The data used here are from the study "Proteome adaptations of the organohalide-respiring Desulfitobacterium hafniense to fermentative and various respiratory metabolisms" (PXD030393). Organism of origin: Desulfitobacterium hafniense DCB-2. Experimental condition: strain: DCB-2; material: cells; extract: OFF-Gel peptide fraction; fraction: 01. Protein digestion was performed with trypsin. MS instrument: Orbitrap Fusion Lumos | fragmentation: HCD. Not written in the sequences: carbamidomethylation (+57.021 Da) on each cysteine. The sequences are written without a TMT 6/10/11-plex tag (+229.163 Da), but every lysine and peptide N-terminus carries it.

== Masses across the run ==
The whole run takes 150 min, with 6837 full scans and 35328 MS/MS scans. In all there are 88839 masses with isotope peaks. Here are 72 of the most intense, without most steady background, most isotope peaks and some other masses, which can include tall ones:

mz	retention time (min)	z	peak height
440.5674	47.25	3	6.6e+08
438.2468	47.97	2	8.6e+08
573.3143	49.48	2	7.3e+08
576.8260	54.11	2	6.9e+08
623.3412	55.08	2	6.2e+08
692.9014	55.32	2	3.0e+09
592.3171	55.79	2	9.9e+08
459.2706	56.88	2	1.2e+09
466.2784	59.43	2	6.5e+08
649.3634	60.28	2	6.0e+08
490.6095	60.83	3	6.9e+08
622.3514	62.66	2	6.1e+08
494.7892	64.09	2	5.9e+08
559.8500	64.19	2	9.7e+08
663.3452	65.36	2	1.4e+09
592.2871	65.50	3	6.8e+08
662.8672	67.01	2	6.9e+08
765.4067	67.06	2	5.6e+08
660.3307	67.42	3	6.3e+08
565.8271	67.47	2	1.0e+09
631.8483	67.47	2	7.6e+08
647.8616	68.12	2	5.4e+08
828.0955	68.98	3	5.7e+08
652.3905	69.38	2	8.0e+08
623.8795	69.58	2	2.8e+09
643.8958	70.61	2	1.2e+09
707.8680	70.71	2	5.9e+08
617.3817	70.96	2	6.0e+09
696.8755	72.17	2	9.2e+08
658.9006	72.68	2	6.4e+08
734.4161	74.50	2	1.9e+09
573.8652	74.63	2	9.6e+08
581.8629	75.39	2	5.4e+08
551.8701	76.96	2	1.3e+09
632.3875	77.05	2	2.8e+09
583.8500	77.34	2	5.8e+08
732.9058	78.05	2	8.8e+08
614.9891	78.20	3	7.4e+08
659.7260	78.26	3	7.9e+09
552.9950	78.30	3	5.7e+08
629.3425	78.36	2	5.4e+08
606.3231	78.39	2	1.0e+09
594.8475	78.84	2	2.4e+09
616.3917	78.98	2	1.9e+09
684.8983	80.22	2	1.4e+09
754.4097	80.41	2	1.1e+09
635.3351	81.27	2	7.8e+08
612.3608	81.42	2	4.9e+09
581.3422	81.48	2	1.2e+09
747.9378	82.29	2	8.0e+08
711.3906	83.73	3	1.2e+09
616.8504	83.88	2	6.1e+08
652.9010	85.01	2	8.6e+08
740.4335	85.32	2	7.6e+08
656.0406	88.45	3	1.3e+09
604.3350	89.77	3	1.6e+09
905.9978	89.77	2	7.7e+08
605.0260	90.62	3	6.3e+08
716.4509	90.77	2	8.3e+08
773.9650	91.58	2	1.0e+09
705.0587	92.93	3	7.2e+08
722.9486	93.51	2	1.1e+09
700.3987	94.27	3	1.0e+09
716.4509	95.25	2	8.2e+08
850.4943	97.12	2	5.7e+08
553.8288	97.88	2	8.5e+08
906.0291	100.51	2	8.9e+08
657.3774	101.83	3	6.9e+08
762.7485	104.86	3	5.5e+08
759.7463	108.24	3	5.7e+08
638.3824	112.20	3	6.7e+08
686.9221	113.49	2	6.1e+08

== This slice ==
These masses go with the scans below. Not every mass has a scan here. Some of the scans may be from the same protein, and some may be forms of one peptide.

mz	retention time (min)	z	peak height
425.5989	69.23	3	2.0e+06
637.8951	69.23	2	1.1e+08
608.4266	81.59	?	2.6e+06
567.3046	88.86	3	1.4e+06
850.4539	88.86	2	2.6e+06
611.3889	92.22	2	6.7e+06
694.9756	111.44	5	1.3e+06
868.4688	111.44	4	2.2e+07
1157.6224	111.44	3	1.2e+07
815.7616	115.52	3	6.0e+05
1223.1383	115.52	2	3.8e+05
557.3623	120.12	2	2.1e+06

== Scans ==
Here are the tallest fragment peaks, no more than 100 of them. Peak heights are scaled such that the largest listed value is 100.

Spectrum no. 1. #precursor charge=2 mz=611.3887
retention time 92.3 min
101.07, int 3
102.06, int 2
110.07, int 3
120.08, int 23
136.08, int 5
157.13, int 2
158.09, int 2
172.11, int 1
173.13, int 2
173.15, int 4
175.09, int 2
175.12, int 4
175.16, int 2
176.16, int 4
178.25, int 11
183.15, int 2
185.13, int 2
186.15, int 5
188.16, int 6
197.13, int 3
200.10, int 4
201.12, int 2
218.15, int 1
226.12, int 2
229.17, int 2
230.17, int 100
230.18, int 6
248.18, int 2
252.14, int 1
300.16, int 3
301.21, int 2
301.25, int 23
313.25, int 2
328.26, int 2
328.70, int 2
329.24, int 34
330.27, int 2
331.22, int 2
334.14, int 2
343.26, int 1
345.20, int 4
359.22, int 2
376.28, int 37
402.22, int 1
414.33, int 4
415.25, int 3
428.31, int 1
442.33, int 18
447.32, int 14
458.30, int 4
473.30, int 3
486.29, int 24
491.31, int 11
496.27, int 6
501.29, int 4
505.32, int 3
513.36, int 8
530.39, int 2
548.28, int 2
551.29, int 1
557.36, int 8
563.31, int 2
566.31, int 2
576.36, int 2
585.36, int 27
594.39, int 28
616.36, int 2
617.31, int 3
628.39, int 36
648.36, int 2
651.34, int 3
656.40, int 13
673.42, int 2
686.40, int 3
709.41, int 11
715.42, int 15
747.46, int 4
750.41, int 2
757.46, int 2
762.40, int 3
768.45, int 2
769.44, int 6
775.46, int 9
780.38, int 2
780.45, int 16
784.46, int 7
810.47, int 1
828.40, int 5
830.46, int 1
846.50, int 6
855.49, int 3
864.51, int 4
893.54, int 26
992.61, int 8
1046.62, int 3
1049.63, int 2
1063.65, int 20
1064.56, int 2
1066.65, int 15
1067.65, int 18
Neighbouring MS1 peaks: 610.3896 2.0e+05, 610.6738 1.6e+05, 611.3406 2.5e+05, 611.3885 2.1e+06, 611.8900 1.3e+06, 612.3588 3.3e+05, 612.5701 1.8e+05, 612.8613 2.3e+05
First choice: VLADFAK
Reliability: near certain, 99%
From: Large ribosomal subunit protein uL10 (rplJ, B8G1V2)
Annotation: 120.08 = Imm-F | 230.17 = whole tag | 300.16 = LAD internal | 301.25 = a1 | 329.24 = b1 | 334.14 = ADF internal | 376.28 = y1 | 414.33 = a2 | 442.33 = b2 | 447.32 = y2 | 513.36 = b3 | 594.39 = y3 | 628.39 = b4 | 709.41 = y4 | 747.46 = a5 | 775.46 = b5 | 780.45 = y5 | 846.50 = b6 | 893.54 = y6

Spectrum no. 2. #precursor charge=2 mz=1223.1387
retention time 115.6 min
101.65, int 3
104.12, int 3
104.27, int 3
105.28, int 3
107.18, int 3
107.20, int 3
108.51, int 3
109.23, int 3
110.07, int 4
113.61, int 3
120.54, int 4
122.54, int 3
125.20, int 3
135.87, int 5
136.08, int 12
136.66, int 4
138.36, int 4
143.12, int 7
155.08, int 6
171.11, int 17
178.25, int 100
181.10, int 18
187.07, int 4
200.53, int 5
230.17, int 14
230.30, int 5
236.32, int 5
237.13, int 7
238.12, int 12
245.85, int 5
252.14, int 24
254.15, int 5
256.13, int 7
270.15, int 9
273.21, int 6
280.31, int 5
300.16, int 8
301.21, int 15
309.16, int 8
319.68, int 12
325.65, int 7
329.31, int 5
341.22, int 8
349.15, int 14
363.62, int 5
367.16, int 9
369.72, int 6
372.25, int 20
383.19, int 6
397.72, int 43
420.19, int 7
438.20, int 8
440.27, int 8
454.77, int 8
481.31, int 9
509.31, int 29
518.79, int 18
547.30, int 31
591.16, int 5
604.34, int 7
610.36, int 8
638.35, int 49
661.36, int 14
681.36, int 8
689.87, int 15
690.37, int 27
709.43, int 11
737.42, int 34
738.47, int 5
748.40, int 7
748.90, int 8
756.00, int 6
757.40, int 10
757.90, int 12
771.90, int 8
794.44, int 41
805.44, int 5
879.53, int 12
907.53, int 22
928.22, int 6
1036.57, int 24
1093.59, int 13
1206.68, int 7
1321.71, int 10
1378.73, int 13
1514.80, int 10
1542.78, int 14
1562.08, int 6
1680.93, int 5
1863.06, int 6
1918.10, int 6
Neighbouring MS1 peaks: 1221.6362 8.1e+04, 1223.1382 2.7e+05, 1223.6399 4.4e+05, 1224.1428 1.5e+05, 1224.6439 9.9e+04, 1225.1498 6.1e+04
First choice: AAHEVGIEGLDGYLEGPTAVAF
Reliability: near certain, 99%
From: Large ribosomal subunit protein uL10 (rplJ, B8G1V2)
Annotation: 110.07 = Imm-H | 136.08 = Imm-Y | 230.17 = whole tag | 237.13 = y2 | 238.12 = GPT-18 internal | 252.14 = PTA-18 internal | 256.13 = GPT internal | 270.15 = PTA internal | 273.21 = a1 | 300.16 = GIE internal | 301.21 = b1 | 372.25 = b2 | 481.31 = a3 | 509.31 = b3 | 610.36 = a4 | 638.35 = b4 | 661.36 = b11^2+ | 689.87 = b12^2+ | 709.43 = a5 | 737.42 = b5 | 794.44 = b6 | 879.53 = a7 | 907.53 = b7 | 1036.57 = b8 | 1093.59 = b9 | 1206.68 = b10 | 1321.71 = b11 | 1378.73 = b12

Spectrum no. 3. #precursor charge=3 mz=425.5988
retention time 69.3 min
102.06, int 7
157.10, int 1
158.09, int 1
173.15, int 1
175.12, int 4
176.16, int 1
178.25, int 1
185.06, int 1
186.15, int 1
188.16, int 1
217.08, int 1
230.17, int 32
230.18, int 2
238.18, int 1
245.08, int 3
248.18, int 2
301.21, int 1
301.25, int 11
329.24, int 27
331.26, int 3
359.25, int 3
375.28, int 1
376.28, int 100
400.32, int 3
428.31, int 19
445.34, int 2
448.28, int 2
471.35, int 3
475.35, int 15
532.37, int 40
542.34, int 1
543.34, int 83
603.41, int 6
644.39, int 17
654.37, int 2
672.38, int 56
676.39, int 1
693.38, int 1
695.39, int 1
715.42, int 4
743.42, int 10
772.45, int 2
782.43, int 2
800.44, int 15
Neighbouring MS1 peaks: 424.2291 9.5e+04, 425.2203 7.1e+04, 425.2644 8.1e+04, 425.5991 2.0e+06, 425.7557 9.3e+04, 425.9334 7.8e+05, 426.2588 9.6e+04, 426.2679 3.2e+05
First choice: VVDEAGVK
Reliability: near certain, 99%
From: Large ribosomal subunit protein uL10 (rplJ, B8G1V2)
Annotation: 102.06 = Imm-E | 157.10 = GV internal | 217.08 = DE-28 internal | 230.17 = whole tag | 238.18 = y2^2+ | 245.08 = DE internal | 301.25 = a1 | 329.24 = b1 | 359.25 = y1-17 | 376.28 = y1 | 400.32 = a2 | 428.31 = b2 | 475.35 = y2 | 532.37 = y3 | 543.34 = b3 | 603.41 = y4 | 644.39 = a4 | 654.37 = b4-18 | 672.38 = b4 | 715.42 = y5-17 | 743.42 = b5 | 772.45 = a6 | 782.43 = b6-18 | 800.44 = b6

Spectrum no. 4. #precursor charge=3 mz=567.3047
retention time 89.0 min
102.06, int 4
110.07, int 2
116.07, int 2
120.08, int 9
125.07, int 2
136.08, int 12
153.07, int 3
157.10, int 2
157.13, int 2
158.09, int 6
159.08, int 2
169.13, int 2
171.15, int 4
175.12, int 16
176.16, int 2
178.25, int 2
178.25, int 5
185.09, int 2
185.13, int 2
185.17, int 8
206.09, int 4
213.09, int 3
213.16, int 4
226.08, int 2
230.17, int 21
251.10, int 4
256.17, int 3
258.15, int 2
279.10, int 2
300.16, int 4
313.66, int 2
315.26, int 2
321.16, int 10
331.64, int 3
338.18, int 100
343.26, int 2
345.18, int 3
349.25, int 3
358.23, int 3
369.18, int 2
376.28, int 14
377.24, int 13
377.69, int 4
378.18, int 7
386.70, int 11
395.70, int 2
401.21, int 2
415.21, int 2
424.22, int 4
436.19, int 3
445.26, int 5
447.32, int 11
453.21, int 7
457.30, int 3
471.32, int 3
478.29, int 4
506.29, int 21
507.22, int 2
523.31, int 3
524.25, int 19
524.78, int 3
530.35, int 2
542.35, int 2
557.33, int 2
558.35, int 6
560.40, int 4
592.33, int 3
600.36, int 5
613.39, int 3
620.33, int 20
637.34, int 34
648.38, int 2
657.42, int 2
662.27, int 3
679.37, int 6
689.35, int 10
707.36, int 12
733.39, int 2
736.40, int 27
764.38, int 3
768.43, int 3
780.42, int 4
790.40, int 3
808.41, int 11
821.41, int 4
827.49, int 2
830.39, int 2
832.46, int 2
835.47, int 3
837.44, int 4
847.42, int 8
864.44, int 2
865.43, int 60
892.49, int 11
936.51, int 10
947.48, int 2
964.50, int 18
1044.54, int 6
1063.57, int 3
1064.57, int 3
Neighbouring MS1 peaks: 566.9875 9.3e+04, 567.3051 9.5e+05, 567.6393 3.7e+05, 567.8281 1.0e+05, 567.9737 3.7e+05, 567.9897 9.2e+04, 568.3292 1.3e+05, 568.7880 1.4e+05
First choice: FQ(+0.98)NSTGVVLADYR
Reliability: near certain, 98%
From: Large ribosomal subunit protein uL10 (rplJ, B8G1V2)
Annotation: 120.08 = Imm-F | 136.08 = Imm-Y | 157.10 = GV internal | 157.13 = LA-28 internal | 158.09 = y1-17 | 159.08 = TG internal | 175.12 = y1 | 185.13 = LA internal | 185.17 = VL-28 internal | 213.16 = VL internal | 230.17 = whole tag | 251.10 = DY-28 internal | 256.17 = GVV internal | 258.15 = TGV internal | 279.10 = DY internal | 300.16 = LAD internal | 321.16 = y2-17 | 338.18 = y2 | 345.18 = STGV internal | 349.25 = a1 | 377.24 = b1 | 436.19 = y3-17 | 453.21 = y3 | 478.29 = a2 | 506.29 = b2 | 507.22 = y4-17 | 524.25 = y4 | 592.33 = a3 | 620.33 = b3 | 637.34 = y5 | 679.37 = a4 | 689.35 = b4-18 | 707.36 = b4 | 736.40 = y6 | 780.42 = a5 | 790.40 = b5-18 | 808.41 = b5 | 835.47 = y7 | 837.44 = a6 | 847.42 = b6-18 | 865.43 = b6 | 892.49 = y8 | 936.51 = a7 | 947.48 = b7-17 | 964.50 = b7 | 1063.57 = b8 | 1064.57 = b8 iso1

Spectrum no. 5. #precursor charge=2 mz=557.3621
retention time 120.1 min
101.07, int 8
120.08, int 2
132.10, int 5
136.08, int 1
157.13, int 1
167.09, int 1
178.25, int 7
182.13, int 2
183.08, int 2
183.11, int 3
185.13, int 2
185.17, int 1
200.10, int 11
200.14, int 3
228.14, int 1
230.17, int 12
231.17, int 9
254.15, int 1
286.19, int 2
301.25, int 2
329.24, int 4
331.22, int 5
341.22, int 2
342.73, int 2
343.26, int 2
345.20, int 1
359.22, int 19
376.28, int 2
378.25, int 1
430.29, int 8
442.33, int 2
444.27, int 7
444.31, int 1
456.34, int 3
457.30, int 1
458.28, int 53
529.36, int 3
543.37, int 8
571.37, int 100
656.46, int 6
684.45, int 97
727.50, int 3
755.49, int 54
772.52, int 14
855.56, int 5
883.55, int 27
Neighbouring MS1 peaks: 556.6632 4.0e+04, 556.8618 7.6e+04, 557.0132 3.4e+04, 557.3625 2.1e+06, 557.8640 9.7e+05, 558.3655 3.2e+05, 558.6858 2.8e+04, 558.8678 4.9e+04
First choice: EVLLAQVL
Reliability: near certain, 99%
From: Large ribosomal subunit protein uL10 (rplJ, B8G1V2)
Annotation: 101.07 = Imm-Q | 132.10 = y1 | 157.13 = LA-28 internal | 185.13 = LA internal | 200.10 = AQ internal | 200.14 = QV-28 internal | 228.14 = QV internal | 230.17 = whole tag | 231.17 = y2 | 331.22 = a1 | 341.22 = y3-18 | 359.22 = b1 | 430.29 = a2 | 458.28 = b2 | 543.37 = a3 | 571.37 = b3 | 656.46 = a4 | 684.45 = b4 | 727.50 = a5 | 755.49 = b5 | 855.56 = a6 | 883.55 = b6

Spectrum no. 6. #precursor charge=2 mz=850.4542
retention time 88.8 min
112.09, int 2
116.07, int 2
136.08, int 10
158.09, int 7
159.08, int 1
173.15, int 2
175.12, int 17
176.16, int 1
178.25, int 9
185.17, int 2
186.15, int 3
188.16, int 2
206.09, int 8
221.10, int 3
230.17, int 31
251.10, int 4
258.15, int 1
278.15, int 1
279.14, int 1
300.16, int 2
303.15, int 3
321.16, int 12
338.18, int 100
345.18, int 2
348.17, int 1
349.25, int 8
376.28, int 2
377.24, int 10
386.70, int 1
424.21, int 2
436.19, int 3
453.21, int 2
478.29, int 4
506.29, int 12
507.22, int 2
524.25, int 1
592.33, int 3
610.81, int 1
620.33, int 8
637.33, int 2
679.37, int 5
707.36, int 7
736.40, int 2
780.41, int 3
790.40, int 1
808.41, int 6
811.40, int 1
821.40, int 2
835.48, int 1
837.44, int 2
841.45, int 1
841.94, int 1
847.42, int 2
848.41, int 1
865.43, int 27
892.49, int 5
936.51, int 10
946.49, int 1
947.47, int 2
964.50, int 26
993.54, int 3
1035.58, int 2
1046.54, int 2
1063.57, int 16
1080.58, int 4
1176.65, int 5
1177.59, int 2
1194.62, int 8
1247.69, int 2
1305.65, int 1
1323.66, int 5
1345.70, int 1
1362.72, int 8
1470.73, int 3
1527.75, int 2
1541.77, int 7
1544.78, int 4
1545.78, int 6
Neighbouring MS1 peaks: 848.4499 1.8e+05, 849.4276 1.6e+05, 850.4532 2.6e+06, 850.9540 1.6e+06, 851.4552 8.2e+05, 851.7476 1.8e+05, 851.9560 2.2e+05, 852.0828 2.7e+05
Same neutral mass as scan 4, in a different charge state and at about the same time. Shared peaks include scan 4's y1, y2, y3, y4, y5, y6, y7 and y8.
First choice: FQ(+0.98)NSTGVVLADYR
Reliability: near certain, 99%
From: Large ribosomal subunit protein uL10 (rplJ, B8G1V2)
Annotation: 112.09 = Imm-R-17 | 136.08 = Imm-Y | 158.09 = y1-17 | 159.08 = TG internal | 175.12 = y1 | 230.17 = whole tag | 258.15 = TGV internal | 300.16 = LAD internal | 321.16 = y2-17 | 338.18 = y2 | 345.18 = STGV internal | 349.25 = a1 | 377.24 = b1 | 436.19 = y3-17 | 453.21 = y3 | 478.29 = a2 | 506.29 = b2 | 507.22 = y4-17 | 524.25 = y4 | 592.33 = a3 | 620.33 = b3 | 637.33 = y5 | 679.37 = a4 | 707.36 = b4 | 736.40 = y6 | 780.41 = a5 | 790.40 = b5-18 | 808.41 = b5 | 835.48 = y7 | 837.44 = a6 | 841.45 = precursor-18^2+ | 841.94 = precursor-17^2+ | 847.42 = b6-18 | 848.41 = b6-17 | 865.43 = b6 | 892.49 = y8 | 936.51 = a7 | 946.49 = b7-18 | 947.47 = b7-17 | 964.50 = b7 | 993.54 = y9 | 1035.58 = a8 | 1046.54 = b8-17 | 1063.57 = b8 | 1080.58 = y10 | 1176.65 = b9 | 1177.59 = y11-17 | 1194.62 = y11 | 1247.69 = b10 | 1305.65 = y12-18 | 1323.66 = y12 | 1345.70 = b11-17 | 1362.72 = b11

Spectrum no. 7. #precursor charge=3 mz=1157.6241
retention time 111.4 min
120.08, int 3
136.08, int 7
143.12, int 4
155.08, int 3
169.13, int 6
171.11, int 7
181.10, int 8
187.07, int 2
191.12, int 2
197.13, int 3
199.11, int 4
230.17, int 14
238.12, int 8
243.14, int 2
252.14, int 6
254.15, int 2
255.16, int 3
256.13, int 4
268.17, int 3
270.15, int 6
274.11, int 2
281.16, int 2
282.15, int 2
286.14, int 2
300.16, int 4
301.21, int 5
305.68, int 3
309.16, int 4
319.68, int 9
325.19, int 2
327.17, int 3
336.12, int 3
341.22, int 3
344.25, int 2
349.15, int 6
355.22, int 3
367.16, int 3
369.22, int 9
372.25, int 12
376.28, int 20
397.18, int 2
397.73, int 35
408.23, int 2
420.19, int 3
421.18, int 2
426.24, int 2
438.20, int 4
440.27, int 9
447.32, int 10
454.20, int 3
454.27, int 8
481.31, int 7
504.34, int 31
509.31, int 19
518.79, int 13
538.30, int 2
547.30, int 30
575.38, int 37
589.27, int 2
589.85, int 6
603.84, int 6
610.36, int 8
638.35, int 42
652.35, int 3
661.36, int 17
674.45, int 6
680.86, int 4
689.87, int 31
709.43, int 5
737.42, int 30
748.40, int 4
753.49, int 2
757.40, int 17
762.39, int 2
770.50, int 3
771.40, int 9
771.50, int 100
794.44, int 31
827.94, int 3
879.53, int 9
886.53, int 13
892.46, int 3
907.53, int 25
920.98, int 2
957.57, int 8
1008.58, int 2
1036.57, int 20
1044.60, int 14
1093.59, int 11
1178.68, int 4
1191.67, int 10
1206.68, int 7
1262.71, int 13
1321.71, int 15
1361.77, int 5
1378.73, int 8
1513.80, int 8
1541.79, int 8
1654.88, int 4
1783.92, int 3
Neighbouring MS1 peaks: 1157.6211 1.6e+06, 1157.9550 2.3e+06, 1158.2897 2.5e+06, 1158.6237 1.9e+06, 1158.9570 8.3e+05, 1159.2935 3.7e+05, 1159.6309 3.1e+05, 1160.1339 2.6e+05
Relative to scan 2, the neutral mass is about 1025.59 Da heavier. The peaks in common include that scan's b7, b8, b9, b10, b11, b11^2+, b12 and b12^2+. Moved by the same mass: scan 2's y2 to 1262.71 (y11 here).
First choice: AAHEVGIEGLDGYLEGPTAVAFSADPVAGAK
Reliability: near certain, 99%
From: Large ribosomal subunit protein uL10 (rplJ, B8G1V2)
Annotation: 120.08 = Imm-F | 136.08 = Imm-Y | 143.12 = GI-28 internal | 155.08 = GP internal | 169.13 = PV-28 internal | 171.11 = GI internal | 181.10 = PT-18 internal | 187.07 = EG internal | 197.13 = PV internal | 199.11 = PT internal | 230.17 = whole tag | 238.12 = GPT-18 internal | 243.14 = IE internal | 252.14 = PTA-18 internal | 255.16 = b3^2+ | 256.13 = GPT internal | 268.17 = PVA internal | 270.15 = PTA internal | 274.11 = SAD internal | 282.15 = GIE-18 internal | 286.14 = EVG internal | 300.16 = GIE internal | 301.21 = b1 | 319.68 = b4^2+ | 325.19 = PVAG internal | 327.17 = GPTA internal | 336.12 = DGY internal | 344.25 = a2 | 369.22 = b5^2+ | 372.25 = b2 | 376.28 = y1 | 397.73 = b6^2+ | 421.18 = FSAD internal | 447.32 = y2 | 454.27 = b7^2+ | 481.31 = a3 | 504.34 = y3 | 509.31 = b3 | 518.79 = b8^2+ | 538.30 = b9-18^2+ | 547.30 = b9^2+ | 575.38 = y4 | 603.84 = b10^2+ | 610.36 = a4 | 638.35 = b4 | 652.35 = b11-18^2+ | 661.36 = b11^2+ | 674.45 = y5 | 680.86 = b12-18^2+ | 689.87 = b12^2+ | 709.43 = a5 | 737.42 = b5 | 762.39 = b13-18^2+ | 771.40 = b13^2+ | 771.50 = y6 | 794.44 = b6 | 827.94 = b14^2+ | 879.53 = a7 | 886.53 = y7 | 892.46 = b15^2+ | 907.53 = b7 | 920.98 = b16^2+ | 957.57 = y8 | 1008.58 = a8 | 1036.57 = b8 | 1044.60 = y9 | 1093.59 = b9 | 1178.68 = a10 | 1191.67 = y10 | 1206.68 = b10 | 1262.71 = y11 | 1321.71 = b11 | 1361.77 = y12 | 1378.73 = b12 | 1513.80 = a13 | 1541.79 = b13 | 1654.88 = b14 | 1783.92 = b15

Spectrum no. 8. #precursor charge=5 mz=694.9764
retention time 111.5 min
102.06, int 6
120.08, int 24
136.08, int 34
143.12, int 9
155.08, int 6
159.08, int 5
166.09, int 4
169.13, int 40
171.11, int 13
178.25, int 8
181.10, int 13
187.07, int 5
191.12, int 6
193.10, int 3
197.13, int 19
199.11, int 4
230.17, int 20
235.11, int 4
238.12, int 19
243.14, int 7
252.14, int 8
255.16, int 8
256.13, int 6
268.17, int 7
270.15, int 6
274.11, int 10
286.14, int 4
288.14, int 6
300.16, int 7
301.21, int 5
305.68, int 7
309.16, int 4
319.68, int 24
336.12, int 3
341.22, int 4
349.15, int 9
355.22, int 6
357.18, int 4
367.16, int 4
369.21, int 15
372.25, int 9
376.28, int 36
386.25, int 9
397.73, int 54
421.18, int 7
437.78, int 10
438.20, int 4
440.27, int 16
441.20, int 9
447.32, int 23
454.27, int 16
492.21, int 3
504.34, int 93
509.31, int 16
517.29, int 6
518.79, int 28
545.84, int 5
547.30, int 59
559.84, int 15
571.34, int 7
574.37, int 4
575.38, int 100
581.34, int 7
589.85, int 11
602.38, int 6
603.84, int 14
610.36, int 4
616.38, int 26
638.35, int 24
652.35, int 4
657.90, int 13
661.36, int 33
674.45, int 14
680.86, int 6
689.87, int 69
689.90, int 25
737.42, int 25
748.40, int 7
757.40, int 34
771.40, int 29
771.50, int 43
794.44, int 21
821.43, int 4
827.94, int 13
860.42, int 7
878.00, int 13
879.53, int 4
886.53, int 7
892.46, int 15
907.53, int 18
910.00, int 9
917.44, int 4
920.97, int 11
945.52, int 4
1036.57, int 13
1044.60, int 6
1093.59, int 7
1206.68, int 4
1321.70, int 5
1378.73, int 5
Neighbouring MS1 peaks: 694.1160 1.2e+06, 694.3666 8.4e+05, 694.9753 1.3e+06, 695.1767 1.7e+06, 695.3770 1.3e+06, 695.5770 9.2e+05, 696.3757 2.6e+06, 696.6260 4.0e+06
Same neutral mass as scan 7, in a different charge state and at about the same time. Shared peaks include that scan's y1, y2, y3, y4, y5, y6, y7 and y9.
First choice: AAHEVGIEGLDGYLEGPTAVAFSADPVAGAK
Reliability: near certain, 99%
From: Large ribosomal subunit protein uL10 (rplJ, B8G1V2)
Annotation: 102.06 = Imm-E | 120.08 = Imm-F | 136.08 = Imm-Y | 143.12 = GI-28 internal | 155.08 = GP internal | 159.08 = SA internal | 169.13 = PV-28 internal | 171.11 = GI internal | 181.10 = PT-18 internal | 187.07 = EG internal | 197.13 = PV internal | 199.11 = PT internal | 230.17 = whole tag | 235.11 = FS internal | 238.12 = GPT-18 internal | 243.14 = IE internal | 252.14 = PTA-18 internal | 255.16 = b3^2+ | 256.13 = GPT internal | 268.17 = PVA internal | 270.15 = PTA internal | 274.11 = SAD internal | 286.14 = EVG internal | 300.16 = GIE internal | 301.21 = b1 | 319.68 = b4^2+ | 336.12 = DGY internal | 357.18 = GIEG internal | 369.21 = b5^2+ | 372.25 = b2 | 376.28 = y1 | 386.25 = y6^2+ | 397.73 = b6^2+ | 421.18 = FSAD internal | 447.32 = y2 | 454.27 = b7^2+ | 504.34 = y3 | 509.31 = b3 | 518.79 = b8^2+ | 547.30 = b9^2+ | 575.38 = y4 | 603.84 = b10^2+ | 610.36 = a4 | 638.35 = b4 | 652.35 = b11-18^2+ | 661.36 = b11^2+ | 674.45 = y5 | 680.86 = b12-18^2+ | 689.87 = b12^2+ | 737.42 = b5 | 771.40 = b13^2+ | 771.50 = y6 | 794.44 = b6 | 827.94 = b14^2+ | 879.53 = a7 | 886.53 = y7 | 892.46 = b15^2+ | 907.53 = b7 | 920.97 = b16^2+ | 1036.57 = b8 | 1044.60 = y9 | 1093.59 = b9 | 1206.68 = b10 | 1321.70 = b11 | 1378.73 = b12

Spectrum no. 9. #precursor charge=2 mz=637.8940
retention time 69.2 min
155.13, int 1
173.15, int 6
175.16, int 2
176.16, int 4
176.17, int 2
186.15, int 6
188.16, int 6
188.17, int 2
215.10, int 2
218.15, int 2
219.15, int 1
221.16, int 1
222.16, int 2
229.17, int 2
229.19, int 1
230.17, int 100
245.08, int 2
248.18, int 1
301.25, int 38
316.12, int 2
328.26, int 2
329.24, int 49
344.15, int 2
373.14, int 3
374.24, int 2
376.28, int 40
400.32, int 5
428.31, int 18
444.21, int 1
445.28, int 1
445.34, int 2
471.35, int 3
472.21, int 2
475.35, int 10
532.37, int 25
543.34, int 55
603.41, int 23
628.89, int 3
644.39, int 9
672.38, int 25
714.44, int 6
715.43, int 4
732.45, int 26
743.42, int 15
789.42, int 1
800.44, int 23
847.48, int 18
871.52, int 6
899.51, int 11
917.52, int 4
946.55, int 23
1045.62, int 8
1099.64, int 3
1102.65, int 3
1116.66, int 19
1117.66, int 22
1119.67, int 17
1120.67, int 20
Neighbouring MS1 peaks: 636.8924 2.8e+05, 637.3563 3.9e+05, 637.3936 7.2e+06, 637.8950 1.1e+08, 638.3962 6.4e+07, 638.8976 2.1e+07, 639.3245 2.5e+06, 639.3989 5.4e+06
The same neutral mass as scan 3, in a different charge state and at about the same time. The peaks in common include that scan's b3, b4, b5, b6, y1, y2, y3 and y4.
First choice: VVDEAGVK
Reliability: near certain, 99%
From: Large ribosomal subunit protein uL10 (rplJ, B8G1V2)
Annotation: 215.10 = VD internal | 230.17 = whole tag | 245.08 = DE internal | 301.25 = a1 | 316.12 = DEA internal | 329.24 = b1 | 344.15 = VDE internal | 373.14 = DEAG internal | 376.28 = y1 | 400.32 = a2 | 428.31 = b2 | 475.35 = y2 | 532.37 = y3 | 543.34 = b3 | 603.41 = y4 | 628.89 = precursor-18^2+ | 644.39 = a4 | 672.38 = b4 | 714.44 = y5-18 | 715.43 = y5-17 | 732.45 = y5 | 743.42 = b5 | 800.44 = b6 | 847.48 = y6 | 871.52 = a7 | 899.51 = b7 | 946.55 = y7

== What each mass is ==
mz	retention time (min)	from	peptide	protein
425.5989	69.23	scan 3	VVDEAGVK	rplJ
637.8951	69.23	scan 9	VVDEAGVK	rplJ
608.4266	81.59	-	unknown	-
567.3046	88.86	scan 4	FQ(+0.98)NSTGVVLADYR	rplJ
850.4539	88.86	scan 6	FQ(+0.98)NSTGVVLADYR	rplJ
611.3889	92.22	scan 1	VLADFAK	rplJ
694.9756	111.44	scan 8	AAHEVGIEGLDGYLEGPTAVAFSADPVAGAK	rplJ
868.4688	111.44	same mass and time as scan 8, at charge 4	AAHEVGIEGLDGYLEGPTAVAFSADPVAGAK	rplJ
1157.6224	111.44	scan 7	AAHEVGIEGLDGYLEGPTAVAFSADPVAGAK	rplJ
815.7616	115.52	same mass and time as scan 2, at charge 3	AAHEVGIEGLDGYLEGPTAVAF	rplJ
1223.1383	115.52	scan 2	AAHEVGIEGLDGYLEGPTAVAF	rplJ
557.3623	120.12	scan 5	EVLLAQVL	rplJ

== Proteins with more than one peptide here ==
- Scans 1, 2, 3, 4, 5, 6, 7, 8 and 9: 6 peptides of Large ribosomal subunit protein uL10 (rplJ, B8G1V2). These scans cover residues 18-30, 62-99, 115-122 and 131-138 of its 174 residues.